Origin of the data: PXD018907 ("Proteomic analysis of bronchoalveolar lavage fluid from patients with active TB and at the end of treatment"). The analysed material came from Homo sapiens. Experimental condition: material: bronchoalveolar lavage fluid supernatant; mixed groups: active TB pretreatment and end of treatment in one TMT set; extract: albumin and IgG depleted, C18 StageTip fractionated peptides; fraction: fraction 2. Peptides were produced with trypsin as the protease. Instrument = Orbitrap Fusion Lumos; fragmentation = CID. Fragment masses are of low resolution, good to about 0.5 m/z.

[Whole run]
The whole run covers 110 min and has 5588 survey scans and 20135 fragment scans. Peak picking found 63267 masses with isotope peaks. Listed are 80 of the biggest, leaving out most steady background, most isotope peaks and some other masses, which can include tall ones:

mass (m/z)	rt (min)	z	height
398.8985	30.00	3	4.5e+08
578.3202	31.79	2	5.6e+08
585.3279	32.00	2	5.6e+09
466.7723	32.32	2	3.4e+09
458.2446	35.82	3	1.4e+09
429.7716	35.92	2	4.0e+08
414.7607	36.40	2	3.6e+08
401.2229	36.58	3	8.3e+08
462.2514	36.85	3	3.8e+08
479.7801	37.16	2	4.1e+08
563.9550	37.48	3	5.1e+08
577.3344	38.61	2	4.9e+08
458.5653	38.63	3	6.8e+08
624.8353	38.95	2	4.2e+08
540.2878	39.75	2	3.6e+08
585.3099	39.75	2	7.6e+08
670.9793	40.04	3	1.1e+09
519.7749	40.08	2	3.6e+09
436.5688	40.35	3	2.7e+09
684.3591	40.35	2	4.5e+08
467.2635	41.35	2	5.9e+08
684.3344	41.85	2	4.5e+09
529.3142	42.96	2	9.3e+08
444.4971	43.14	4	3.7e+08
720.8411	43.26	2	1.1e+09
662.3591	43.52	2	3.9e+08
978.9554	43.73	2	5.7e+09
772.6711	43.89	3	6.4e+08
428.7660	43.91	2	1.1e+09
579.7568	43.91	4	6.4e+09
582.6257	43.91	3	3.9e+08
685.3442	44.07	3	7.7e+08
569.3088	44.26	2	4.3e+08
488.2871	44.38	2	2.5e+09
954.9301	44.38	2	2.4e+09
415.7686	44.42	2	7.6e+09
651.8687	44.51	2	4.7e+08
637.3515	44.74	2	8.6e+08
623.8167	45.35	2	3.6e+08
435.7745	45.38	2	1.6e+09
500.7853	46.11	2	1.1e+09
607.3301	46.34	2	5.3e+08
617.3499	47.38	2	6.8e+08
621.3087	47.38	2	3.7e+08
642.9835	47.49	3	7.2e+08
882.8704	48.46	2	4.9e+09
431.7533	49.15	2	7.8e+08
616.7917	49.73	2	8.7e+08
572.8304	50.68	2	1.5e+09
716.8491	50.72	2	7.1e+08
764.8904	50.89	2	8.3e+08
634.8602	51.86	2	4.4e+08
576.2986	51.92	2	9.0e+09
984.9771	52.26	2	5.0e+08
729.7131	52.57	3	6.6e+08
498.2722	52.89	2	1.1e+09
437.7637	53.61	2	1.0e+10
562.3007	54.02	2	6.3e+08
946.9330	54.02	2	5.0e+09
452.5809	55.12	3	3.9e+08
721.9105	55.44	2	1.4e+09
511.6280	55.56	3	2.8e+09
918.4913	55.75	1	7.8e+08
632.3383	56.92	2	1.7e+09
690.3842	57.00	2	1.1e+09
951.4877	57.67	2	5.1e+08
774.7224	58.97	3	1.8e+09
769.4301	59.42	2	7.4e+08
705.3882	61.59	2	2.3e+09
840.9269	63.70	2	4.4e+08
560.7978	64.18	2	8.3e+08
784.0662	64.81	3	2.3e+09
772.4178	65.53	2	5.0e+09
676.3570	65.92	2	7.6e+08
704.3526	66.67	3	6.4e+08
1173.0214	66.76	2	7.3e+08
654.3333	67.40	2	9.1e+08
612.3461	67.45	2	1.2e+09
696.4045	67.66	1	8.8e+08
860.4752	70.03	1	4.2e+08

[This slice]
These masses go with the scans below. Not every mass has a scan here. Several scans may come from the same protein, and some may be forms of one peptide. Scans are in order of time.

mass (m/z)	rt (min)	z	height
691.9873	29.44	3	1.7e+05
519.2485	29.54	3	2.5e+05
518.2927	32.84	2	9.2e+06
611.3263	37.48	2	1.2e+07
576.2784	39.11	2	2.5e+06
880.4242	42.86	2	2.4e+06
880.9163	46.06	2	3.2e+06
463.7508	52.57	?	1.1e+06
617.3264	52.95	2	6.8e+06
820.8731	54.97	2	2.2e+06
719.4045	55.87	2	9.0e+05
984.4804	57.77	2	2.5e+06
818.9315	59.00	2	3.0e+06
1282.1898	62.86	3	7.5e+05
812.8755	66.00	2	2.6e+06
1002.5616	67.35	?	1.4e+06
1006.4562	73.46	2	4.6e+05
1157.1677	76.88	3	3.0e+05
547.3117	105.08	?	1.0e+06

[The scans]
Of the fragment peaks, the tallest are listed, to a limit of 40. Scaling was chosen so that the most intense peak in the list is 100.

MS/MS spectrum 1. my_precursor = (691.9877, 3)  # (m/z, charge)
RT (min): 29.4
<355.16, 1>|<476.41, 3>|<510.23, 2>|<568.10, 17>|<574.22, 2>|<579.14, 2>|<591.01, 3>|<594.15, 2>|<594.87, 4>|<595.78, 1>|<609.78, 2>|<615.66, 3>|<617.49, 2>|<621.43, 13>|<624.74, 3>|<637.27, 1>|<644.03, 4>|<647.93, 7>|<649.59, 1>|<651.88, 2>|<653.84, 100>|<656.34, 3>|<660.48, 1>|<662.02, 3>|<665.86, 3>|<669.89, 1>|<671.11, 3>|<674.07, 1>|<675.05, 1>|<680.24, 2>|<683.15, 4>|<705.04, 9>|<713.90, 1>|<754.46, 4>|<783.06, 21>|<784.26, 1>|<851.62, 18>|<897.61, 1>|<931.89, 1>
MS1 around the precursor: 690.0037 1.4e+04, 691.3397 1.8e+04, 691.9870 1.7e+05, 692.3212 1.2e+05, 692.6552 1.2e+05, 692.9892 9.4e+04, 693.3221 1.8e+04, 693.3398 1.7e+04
Shortlist:
1. DPC[Carbamidomethyl]HGVTC[Carbamidomethyl]RPQETC[Carbamidomethyl]K[TMT6plex] (secure, 99%)
Source protein: IgGFc-binding protein (FCGBP, Q9Y6R7)
Marked peaks: y14+++ = 653.84, y11++ = 783.06, y12++ = 851.62, y12+++ = 568.10, y13+++ = 621.43, y9++ = 705.04, y10++ = 754.46, b10++ = 591.01

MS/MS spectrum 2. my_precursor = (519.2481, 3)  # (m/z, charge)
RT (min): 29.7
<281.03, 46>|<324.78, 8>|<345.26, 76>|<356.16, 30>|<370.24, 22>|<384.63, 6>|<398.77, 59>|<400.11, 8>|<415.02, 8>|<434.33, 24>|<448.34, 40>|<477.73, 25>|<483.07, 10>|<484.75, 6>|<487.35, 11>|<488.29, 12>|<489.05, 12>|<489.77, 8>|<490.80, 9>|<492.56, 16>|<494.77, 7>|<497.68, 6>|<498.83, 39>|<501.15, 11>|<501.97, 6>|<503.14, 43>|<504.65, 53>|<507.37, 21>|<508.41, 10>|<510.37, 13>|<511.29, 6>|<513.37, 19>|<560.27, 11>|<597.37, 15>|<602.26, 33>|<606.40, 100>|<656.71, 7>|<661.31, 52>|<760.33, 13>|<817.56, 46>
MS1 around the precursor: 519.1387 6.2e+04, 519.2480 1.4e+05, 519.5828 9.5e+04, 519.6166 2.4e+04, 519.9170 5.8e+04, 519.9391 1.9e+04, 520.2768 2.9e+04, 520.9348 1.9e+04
Shortlist:
1. [TMT6plex]-DPC[Carbamidomethyl]HGVTC[Carbamidomethyl]RPQ (secure, 99%)
Source protein: IgGFc-binding protein (FCGBP, Q9Y6R7)
Marked peaks: y10++ = 606.40, b1 = 345.26, b5++ = 398.77, y5 = 661.31, b6++ = 448.34, b7++ = 498.83, b3 = 602.26, y8++ = 477.73, b4++ = 370.24, precursor-H2O+++ = 513.37, y10-H2O++ = 597.37, y6 = 760.33, y4 = 560.27, b7-H2O++ = 489.77, b9++ = 656.71

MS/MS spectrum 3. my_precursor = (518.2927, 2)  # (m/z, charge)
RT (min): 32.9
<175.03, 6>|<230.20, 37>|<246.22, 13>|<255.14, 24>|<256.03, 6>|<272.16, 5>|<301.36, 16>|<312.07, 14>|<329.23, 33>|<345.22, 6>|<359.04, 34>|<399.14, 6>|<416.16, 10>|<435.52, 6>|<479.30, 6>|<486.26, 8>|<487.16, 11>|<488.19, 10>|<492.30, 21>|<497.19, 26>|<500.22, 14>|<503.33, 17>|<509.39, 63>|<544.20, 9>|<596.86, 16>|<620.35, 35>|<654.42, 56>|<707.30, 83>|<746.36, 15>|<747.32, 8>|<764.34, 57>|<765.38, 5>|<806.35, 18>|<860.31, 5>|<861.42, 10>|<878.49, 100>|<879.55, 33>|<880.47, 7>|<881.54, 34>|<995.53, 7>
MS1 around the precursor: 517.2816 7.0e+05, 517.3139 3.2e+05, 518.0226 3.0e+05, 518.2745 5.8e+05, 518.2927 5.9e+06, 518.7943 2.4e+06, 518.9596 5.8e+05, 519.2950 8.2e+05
Shortlist:
1. [TMT6plex]-VYQSGPR (secure, 99%)
Source protein: IgGFc-binding protein (FCGBP, Q9Y6R7)
Marked peaks: y6 = 707.30, precursor-H2O++ = 509.39, b5 = 764.34, b3 = 620.35, b1 or y3 = 329.23, y2-NH3 = 255.14, b2 = 492.30, a1 = 301.36, b5-H2O = 746.36, y3-NH3 = 312.07, y4 = 416.16, b6 = 861.42, y5 = 544.20, y6-H2O++ = 345.22, y1 = 175.03, y4-NH3 = 399.14, b5 isotope = 765.38, y2 = 272.16

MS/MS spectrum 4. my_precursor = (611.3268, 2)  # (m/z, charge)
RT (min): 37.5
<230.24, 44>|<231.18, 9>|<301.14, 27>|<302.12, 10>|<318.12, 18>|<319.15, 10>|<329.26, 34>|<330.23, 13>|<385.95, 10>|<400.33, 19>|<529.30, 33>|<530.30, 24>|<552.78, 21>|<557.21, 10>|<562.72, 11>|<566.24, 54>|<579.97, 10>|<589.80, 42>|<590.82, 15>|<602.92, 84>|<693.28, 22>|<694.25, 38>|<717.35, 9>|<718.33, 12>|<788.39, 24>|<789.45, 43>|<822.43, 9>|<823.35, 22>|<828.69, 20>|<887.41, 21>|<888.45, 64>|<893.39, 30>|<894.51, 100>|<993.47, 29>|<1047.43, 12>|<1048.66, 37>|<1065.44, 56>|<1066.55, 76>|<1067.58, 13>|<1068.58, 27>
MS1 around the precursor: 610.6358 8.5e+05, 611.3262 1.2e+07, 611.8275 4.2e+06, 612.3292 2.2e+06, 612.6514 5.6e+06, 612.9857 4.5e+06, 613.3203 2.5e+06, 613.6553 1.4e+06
Shortlist:
1. [TMT6plex]-VAESTAVC[Carbamidomethyl]R (secure, 99%)
Source protein: IgGFc-binding protein (FCGBP, Q9Y6R7)
Marked peaks: b1 = 329.26, b3 = 529.30, y8 = 893.39, a1 = 301.14, b6 = 788.39, y6 = 693.28, b7 = 887.41, b2 = 400.33, y2-NH3 = 318.12, b8 = 1047.43, b5 = 717.35, y7 = 822.43

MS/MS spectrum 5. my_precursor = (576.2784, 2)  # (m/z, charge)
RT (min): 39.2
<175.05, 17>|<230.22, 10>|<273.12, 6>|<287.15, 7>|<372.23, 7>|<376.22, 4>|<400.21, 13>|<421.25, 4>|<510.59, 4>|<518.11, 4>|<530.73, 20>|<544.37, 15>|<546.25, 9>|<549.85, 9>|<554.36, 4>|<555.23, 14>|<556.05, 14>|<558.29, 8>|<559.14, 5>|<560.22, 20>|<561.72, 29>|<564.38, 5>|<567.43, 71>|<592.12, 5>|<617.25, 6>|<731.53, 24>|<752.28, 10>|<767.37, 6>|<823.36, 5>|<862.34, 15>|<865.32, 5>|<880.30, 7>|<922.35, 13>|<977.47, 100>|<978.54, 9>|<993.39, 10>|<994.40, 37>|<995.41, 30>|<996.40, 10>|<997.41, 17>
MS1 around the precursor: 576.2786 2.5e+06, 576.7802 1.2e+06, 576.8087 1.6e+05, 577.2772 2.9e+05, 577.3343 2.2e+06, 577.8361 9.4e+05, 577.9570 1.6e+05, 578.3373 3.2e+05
Shortlist:
1. [TMT6plex]-GLC[Carbamidomethyl]GNMDR (secure, 99%)
Source protein: IgGFc-binding protein (FCGBP, Q9Y6R7)
Marked peaks: b7 = 977.47, precursor-H2O++ = 567.43, b3 = 560.22, y1 = 175.05, b6 = 862.34, b2 = 400.21, y6 = 752.28, b7 isotope = 978.54, a2 = 372.23, b1 = 287.15, b4 = 617.25, y2-NH3 = 273.12, y7 = 865.32, y5 = 592.12, y3 = 421.25, y4-NH3 = 518.11

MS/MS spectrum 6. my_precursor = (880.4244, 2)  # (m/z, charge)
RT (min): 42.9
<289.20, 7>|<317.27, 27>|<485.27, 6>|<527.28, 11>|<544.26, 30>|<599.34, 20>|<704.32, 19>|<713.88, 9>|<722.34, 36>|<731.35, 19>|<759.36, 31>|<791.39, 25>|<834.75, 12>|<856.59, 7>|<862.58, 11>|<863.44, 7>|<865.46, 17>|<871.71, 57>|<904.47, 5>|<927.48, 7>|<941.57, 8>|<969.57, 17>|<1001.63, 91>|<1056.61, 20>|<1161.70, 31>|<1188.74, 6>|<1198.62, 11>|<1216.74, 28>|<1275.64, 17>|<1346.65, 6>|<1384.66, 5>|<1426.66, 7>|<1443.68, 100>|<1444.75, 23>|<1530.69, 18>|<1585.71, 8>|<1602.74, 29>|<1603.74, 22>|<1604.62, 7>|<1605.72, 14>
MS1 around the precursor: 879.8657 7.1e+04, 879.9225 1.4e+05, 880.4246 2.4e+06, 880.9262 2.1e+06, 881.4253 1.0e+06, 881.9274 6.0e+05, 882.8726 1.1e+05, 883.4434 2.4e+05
Shortlist:
1. [TMT6plex]-SPANC[Carbamidomethyl]PLSC[Carbamidomethyl]PANSR (secure, 99%)
Source protein: IgGFc-binding protein (FCGBP, Q9Y6R7)
Marked peaks: y13 = 1443.68, y9 = 1001.63, precursor-H2O++ = 871.71, y13++ = 722.34, y10 = 1161.70, b5 = 759.36, y5 = 544.26, b9 = 1216.74, b1 = 317.27, y7 = 791.39, y13 isotope = 1444.75, b8 = 1056.61, b4 = 599.34, y6 = 704.32, a5 = 731.35, b7 = 969.57, y11 = 1275.64, b9-H2O = 1198.62, y5-NH3 = 527.28, a7 = 941.57, b13 = 1585.71, y13-NH3 = 1426.66, b6 = 856.59, a1 = 289.20, a9 = 1188.74, b3 = 485.27, y12 = 1346.65, y8 = 904.47, b11 = 1384.66

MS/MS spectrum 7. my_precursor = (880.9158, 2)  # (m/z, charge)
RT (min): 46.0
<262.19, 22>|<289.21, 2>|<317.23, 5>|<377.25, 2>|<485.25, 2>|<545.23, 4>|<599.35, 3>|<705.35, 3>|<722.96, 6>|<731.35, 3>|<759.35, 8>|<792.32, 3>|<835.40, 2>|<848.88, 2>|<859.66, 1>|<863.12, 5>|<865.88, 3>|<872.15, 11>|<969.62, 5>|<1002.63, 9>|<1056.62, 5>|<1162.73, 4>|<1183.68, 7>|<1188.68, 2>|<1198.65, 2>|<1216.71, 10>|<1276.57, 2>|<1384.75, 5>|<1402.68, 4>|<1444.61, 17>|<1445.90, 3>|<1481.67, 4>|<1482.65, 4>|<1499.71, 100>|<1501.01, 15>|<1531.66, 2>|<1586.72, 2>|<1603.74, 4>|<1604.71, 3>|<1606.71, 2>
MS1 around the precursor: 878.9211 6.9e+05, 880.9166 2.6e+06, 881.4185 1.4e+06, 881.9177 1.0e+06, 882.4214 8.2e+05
Relative to scan 6, the neutral mass is about 0.98 Da heavier. The peaks in common include that scan's b1, b3, b4, b5, b7, b8, b9 and b11.
Shortlist:
1. [TMT6plex]-SPANC[Carbamidomethyl]PLSC[Carbamidomethyl]PAN[Deamidated]SR (secure, 99%)
Source protein: IgGFc-binding protein (FCGBP, Q9Y6R7)
Marked peaks: b12 = 1499.71, y2 = 262.19, y13 = 1444.61, precursor-H2O++ = 872.15, b9 = 1216.71, y9 = 1002.63, b5 = 759.35, y13++ = 722.96, b7 = 969.62, b8 = 1056.62, b11 = 1384.75, b1 = 317.23, b12-NH3 = 1482.65, y5 = 545.23, y10 = 1162.73, b12-H2O = 1481.67, b4 = 599.35, y7 = 792.32, a5 = 731.35, y6 = 705.35, y3 = 377.25, b3 = 485.25, y11 = 1276.57, b13 = 1586.72, b9-H2O = 1198.65, a1 = 289.21

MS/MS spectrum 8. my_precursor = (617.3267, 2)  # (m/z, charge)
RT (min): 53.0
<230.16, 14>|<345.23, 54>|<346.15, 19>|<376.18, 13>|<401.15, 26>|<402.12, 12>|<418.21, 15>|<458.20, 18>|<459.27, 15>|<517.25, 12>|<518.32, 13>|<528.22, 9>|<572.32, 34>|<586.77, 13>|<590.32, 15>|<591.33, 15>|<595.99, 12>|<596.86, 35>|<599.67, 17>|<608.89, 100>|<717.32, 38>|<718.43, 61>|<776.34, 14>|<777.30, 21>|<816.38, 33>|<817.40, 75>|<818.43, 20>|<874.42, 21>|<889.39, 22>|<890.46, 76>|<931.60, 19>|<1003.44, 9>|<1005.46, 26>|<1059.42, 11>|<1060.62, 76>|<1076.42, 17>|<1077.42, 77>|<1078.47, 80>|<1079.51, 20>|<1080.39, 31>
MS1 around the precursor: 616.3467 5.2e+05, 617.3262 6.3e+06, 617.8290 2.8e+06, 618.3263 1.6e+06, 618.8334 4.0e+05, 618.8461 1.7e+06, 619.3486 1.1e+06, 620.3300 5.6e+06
Shortlist:
1. [TMT6plex]-DLC[Carbamidomethyl]VVGGER (secure, 99%)
Source protein: IgGFc-binding protein (FCGBP, Q9Y6R7)
Marked peaks: b1 = 345.23, b4 = 717.32, b5 = 816.38, y4-NH3 = 401.15, y8 = 889.39, b2 = 458.20, a3 = 590.32, y4 = 418.21, y7 = 776.34, y5 = 517.25, b8 = 1059.42

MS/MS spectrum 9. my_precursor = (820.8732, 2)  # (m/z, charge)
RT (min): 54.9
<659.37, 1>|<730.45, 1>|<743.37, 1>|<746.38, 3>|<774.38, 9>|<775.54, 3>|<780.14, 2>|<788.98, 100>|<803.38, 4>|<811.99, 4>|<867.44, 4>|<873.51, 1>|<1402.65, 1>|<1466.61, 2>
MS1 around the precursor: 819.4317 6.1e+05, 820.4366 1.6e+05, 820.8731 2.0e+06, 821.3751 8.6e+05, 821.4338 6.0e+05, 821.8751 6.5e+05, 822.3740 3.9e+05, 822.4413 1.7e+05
Shortlist:
1. [TMT6plex]-GC[Carbamidomethyl]VLDVC[Carbamidomethyl]M[Oxidation]GGGDR (probable, 90%)
Source protein: IgGFc-binding protein (FCGBP, Q9Y6R7)
Marked peaks: b5 = 774.38, y8 = 867.44, precursor-H2O++ = 811.99, b5 isotope = 775.54, a5 = 746.38, b12 = 1466.61, b6 = 873.51, b4 = 659.37

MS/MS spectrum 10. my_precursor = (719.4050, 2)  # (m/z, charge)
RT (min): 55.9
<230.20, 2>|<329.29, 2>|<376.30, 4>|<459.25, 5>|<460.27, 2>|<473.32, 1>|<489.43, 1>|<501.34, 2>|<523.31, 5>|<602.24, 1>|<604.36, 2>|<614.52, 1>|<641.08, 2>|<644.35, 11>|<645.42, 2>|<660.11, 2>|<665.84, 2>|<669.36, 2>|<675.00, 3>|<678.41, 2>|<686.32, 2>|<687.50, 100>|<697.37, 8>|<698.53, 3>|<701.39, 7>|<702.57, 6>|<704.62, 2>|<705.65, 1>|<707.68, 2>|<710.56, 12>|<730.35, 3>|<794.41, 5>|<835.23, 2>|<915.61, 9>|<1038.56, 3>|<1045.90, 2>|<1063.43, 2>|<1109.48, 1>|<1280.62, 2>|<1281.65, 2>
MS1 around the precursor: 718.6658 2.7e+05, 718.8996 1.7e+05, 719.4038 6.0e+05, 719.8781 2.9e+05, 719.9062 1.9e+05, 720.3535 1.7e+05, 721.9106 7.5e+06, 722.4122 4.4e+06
Shortlist:
1. [TMT6plex]-VTVN[Deamidated]GVDM[Oxidation]K[TMT6plex] (probable, 95%)
Source protein: IgGFc-binding protein (FCGBP, Q9Y6R7)
Marked peaks: precursor-H2O++ = 710.56, b4 = 644.35, b7 = 915.61, b5 = 701.39, y2 = 523.31, y5 = 794.41, y1 = 376.30, a3 = 501.34, b4 isotope = 645.42

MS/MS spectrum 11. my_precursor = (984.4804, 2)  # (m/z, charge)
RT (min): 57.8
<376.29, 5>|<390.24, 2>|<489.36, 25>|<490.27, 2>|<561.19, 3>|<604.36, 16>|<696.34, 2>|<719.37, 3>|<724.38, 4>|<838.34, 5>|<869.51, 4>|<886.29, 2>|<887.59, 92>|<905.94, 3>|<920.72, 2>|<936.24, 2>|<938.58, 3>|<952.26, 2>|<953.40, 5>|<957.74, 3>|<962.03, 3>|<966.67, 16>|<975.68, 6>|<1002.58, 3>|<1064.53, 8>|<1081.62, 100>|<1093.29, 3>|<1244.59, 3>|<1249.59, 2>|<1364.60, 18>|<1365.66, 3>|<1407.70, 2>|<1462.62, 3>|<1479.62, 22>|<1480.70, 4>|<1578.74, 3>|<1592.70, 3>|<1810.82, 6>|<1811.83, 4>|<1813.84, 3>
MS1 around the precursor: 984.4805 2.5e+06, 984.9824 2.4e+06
Shortlist:
1. [TMT6plex]-C[Carbamidomethyl]GNYNQDPADDLK[TMT6plex] (secure, 99%)
Source protein: IgGFc-binding protein (FCGBP, Q9Y6R7)
Marked peaks: b7 = 1081.62, y6 = 887.59, y2 = 489.36, b11 = 1479.62, b10 = 1364.60, y3 = 604.36, b6 = 966.67, b7-NH3 = 1064.53, precursor-H2O++ = 975.68, b5 = 838.34, y1 = 376.29, b4 = 724.38, y6-H2O = 869.51, b11 isotope = 1480.70, b11-NH3 = 1462.62, y9 = 1244.59, b12 = 1592.70, y7 = 1002.58, b3 = 561.19, y12 = 1578.74, y4 = 719.37, b10 isotope = 1365.66, a4 = 696.34, b9 = 1249.59, b1 = 390.24, y2 isotope = 490.27, y10 = 1407.70

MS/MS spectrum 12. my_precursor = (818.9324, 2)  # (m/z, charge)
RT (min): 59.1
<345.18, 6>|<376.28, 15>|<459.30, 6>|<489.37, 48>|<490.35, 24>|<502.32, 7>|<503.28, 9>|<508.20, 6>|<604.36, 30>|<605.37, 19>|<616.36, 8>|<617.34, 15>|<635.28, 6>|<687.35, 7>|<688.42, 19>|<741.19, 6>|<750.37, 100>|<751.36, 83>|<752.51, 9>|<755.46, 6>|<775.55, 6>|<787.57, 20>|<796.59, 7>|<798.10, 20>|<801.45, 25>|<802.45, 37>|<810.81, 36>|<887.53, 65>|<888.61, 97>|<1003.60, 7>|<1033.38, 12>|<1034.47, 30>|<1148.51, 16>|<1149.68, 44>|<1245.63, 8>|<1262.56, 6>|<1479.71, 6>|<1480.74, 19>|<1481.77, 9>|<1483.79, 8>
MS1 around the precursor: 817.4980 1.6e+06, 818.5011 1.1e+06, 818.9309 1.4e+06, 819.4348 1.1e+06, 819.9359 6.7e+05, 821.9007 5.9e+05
Relative to scan 11, the neutral mass is about 331.10 Da lighter. Shared peaks include scan 11's y1, y2, y3 and y6. Moved by the same mass: that scan's b6 to 635.28 (b3 here), b7 to 750.37 (b4 here), b10 to 1033.38 (b7 here), b11 to 1148.51 (b8 here).
Shortlist:
1. [TMT6plex]-YNQDPADDLK[TMT6plex] (secure, 99%)
Source protein: IgGFc-binding protein (FCGBP, Q9Y6R7)
Marked peaks: b4 = 750.37, y6 = 887.53, y2 = 489.37, precursor-NH3++ = 810.81, y3 = 604.36, b8 = 1148.51, b3-H2O = 617.34, y1 = 376.28, b7 = 1033.38, b3 = 635.28

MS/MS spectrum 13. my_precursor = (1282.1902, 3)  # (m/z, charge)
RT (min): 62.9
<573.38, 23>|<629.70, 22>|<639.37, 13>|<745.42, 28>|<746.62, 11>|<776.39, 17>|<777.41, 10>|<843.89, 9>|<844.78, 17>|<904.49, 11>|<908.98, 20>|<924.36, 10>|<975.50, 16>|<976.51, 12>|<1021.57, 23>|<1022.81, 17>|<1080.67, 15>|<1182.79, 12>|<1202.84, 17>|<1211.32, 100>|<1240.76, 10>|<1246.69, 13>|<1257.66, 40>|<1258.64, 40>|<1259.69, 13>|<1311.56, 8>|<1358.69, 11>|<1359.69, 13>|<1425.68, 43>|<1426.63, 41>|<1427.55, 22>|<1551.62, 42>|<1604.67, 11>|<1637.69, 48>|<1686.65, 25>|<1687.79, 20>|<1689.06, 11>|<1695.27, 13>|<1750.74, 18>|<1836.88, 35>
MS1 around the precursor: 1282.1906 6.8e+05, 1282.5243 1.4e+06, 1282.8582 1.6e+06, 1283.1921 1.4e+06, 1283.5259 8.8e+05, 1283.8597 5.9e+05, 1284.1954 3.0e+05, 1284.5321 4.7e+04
Shortlist:
1. [TMT6plex]-LDDGDYLC[Carbamidomethyl]EDGC[Carbamidomethyl]QNNC[Carbamidomethyl]PAC[Carbamidomethyl]TPGQAQHYEGDR (probable, 90%)
Source protein: IgGFc-binding protein (FCGBP, Q9Y6R7)
Marked peaks: b10 = 1425.68, b10 isotope = 1426.63, y11 = 1257.66, y11 isotope = 1258.64, b5 = 745.42, y15 = 1686.65, b3 = 573.38, b7 = 1021.57, y15 isotope = 1687.79, y6 = 776.39, y8 = 975.50, y5 = 639.37, y8 isotope = 976.51, y12 = 1358.69, y7 = 904.49, y16++ = 924.36, y6 isotope = 777.41, y15++ = 843.89

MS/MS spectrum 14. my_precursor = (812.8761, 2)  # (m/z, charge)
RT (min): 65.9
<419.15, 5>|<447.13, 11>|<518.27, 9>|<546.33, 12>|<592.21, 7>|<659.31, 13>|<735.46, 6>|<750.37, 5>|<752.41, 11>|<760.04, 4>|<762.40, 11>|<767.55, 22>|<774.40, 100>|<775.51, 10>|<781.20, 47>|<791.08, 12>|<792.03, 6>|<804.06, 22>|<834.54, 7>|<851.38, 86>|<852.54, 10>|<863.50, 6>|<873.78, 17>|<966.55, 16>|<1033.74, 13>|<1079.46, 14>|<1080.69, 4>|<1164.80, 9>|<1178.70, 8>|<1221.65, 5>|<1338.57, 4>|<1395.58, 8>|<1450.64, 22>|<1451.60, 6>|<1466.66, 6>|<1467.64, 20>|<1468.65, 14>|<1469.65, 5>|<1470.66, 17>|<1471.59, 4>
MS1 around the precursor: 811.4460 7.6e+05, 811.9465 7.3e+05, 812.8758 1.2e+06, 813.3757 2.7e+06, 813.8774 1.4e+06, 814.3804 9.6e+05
Relative to scan 9, this peptide measures about 15.99 Da lighter. Shared peaks include scan 9's b4 and b5. Shifted by that mass: that scan's b12 to 1450.64, y8 to 851.38.
Shortlist:
1. [TMT6plex]-GC[Carbamidomethyl]VLDVC[Carbamidomethyl]MGGGDR (secure, 99%)
Source protein: IgGFc-binding protein (FCGBP, Q9Y6R7)
Marked peaks: b5 = 774.40, y8 = 851.38, precursor-H2O++ = 804.06, b12 = 1450.64, y9 = 966.55, y10 = 1079.46, b4 = 659.31, b7 = 1033.74, b3 = 546.33, y7 = 752.41, b2 = 447.13, b5 isotope = 775.51, y8 isotope = 852.54, b8 = 1164.80, a3 = 518.27, y11 = 1178.70, y6 = 592.21, y8-NH3 = 834.54, b12 isotope = 1451.60, y7-NH3 = 735.46, a2 = 419.15, b9 = 1221.65, y12 = 1338.57

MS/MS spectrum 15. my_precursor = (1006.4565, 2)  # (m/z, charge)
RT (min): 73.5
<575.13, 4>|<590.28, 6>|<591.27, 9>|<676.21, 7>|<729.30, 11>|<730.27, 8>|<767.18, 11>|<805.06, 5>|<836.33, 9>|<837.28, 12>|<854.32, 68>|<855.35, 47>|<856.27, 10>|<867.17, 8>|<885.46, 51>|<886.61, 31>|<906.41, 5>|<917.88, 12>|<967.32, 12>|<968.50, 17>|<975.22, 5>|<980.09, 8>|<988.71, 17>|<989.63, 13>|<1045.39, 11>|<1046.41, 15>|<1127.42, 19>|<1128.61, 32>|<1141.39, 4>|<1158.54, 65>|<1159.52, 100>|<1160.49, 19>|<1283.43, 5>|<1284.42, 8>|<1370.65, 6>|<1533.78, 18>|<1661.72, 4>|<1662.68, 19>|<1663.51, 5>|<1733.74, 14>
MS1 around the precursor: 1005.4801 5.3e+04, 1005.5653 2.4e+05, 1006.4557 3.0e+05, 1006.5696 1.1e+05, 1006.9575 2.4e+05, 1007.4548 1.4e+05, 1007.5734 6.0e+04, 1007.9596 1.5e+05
Shortlist:
1. [TMT6plex]-EQGGQGVC[Carbamidomethyl]LPNYEATC[Carbamidomethyl] (probable, 90%)
Source protein: IgGFc-binding protein (FCGBP, Q9Y6R7)
Marked peaks: y7 = 854.32, b9 = 1158.54, b7 = 885.46, y7 isotope = 855.35, b7 isotope = 886.61, y9 = 1127.42, y7-NH3 = 837.28, y8 = 967.32, b5 = 729.30, b8 = 1045.39, y7-H2O = 836.33, y11 = 1283.43, b13 = 1661.72, b9-NH3 = 1141.39

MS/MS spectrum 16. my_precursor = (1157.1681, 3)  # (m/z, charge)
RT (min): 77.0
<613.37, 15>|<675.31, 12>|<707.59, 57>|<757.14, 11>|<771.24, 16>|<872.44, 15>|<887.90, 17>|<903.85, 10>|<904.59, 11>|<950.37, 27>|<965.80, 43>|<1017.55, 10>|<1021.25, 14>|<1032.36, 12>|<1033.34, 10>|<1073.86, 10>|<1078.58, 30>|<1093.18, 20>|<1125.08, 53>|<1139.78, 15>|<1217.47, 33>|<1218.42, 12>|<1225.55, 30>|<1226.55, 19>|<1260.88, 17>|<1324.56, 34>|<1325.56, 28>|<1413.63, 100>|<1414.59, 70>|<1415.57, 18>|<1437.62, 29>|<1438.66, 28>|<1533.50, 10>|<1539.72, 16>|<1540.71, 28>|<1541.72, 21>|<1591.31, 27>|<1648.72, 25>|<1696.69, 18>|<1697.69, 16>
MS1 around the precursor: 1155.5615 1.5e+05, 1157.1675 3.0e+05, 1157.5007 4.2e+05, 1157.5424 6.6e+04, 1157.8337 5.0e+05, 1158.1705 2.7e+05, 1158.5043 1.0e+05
Shortlist:
1. [TMT6plex]-EGC[Carbamidomethyl]VC[Carbamidomethyl]DAGFVLSGDTC[Carbamidomethyl]VPVGQC[Carbamidomethyl]GC[Carbamidomethyl]LHDDR (secure, 99%)
Source protein: IgGFc-binding protein (FCGBP, Q9Y6R7)
Marked peaks: y12 = 1413.63, y12 isotope = 1414.59, y12++ = 707.59, y26+++ = 965.80, b10 = 1324.56, y10 = 1217.47, b9 = 1225.55, b8 = 1078.58, b11 = 1437.62, b10 isotope = 1325.56, b11 isotope = 1438.66, b6 = 950.37, b9 isotope = 1226.55, b14 = 1696.69, y23++ = 1260.88, b14 isotope = 1697.69, y7 = 872.44, b9++ = 613.37, y10 isotope = 1218.42, y8 = 1032.36, b4 = 675.31, b26++ = 1533.50, y19++ = 1073.86

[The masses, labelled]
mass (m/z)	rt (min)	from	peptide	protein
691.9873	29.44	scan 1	DPC[Carbamidomethyl]HGVTC[Carbamidomethyl]RPQETC[Carbamidomethyl]K[TMT6plex]	FCGBP
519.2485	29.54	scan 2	[TMT6plex]-DPC[Carbamidomethyl]HGVTC[Carbamidomethyl]RPQ	FCGBP
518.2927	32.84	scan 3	[TMT6plex]-VYQSGPR	FCGBP
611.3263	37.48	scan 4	[TMT6plex]-VAESTAVC[Carbamidomethyl]R	FCGBP
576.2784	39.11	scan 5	[TMT6plex]-GLC[Carbamidomethyl]GNMDR	FCGBP
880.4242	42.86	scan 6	[TMT6plex]-SPANC[Carbamidomethyl]PLSC[Carbamidomethyl]PANSR	FCGBP
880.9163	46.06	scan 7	[TMT6plex]-SPANC[Carbamidomethyl]PLSC[Carbamidomethyl]PAN[Deamidated]SR	FCGBP
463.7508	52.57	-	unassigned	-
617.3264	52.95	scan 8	[TMT6plex]-DLC[Carbamidomethyl]VVGGER	FCGBP
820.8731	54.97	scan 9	[TMT6plex]-GC[Carbamidomethyl]VLDVC[Carbamidomethyl]M[Oxidation]GGGDR	FCGBP
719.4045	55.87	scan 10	[TMT6plex]-VTVN[Deamidated]GVDM[Oxidation]K[TMT6plex]	FCGBP
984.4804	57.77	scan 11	[TMT6plex]-C[Carbamidomethyl]GNYNQDPADDLK[TMT6plex]	FCGBP
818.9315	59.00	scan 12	[TMT6plex]-YNQDPADDLK[TMT6plex]	FCGBP
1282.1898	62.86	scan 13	[TMT6plex]-LDDGDYLC[Carbamidomethyl]EDGC[Carbamidomethyl]QNNC[Carbamidomethyl]PAC[Carbamidomethyl]TPGQAQHYEGDR	FCGBP
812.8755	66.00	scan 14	[TMT6plex]-GC[Carbamidomethyl]VLDVC[Carbamidomethyl]MGGGDR	FCGBP
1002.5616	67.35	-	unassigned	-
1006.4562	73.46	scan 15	[TMT6plex]-EQGGQGVC[Carbamidomethyl]LPNYEATC[Carbamidomethyl]	FCGBP
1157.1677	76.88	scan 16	[TMT6plex]-EGC[Carbamidomethyl]VC[Carbamidomethyl]DAGFVLSGDTC[Carbamidomethyl]VPVGQC[Carbamidomethyl]GC[Carbamidomethyl]LHDDR	FCGBP
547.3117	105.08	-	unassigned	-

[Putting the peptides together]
- Scans 1, 2, 3, 4, 5, 6, 7, 8, 9, 10, 11, 12, 13, 14, 15 and 16: 14 peptides of IgGFc-binding protein (FCGBP, Q9Y6R7). These scans cover residues 465-473, 570-576, 642-672, 703-711, 737-750, 1329-1337, 1643-1673, 1813-1820, 1904-1916, 2211-2223 and 2369-2397 of its 5405 residues.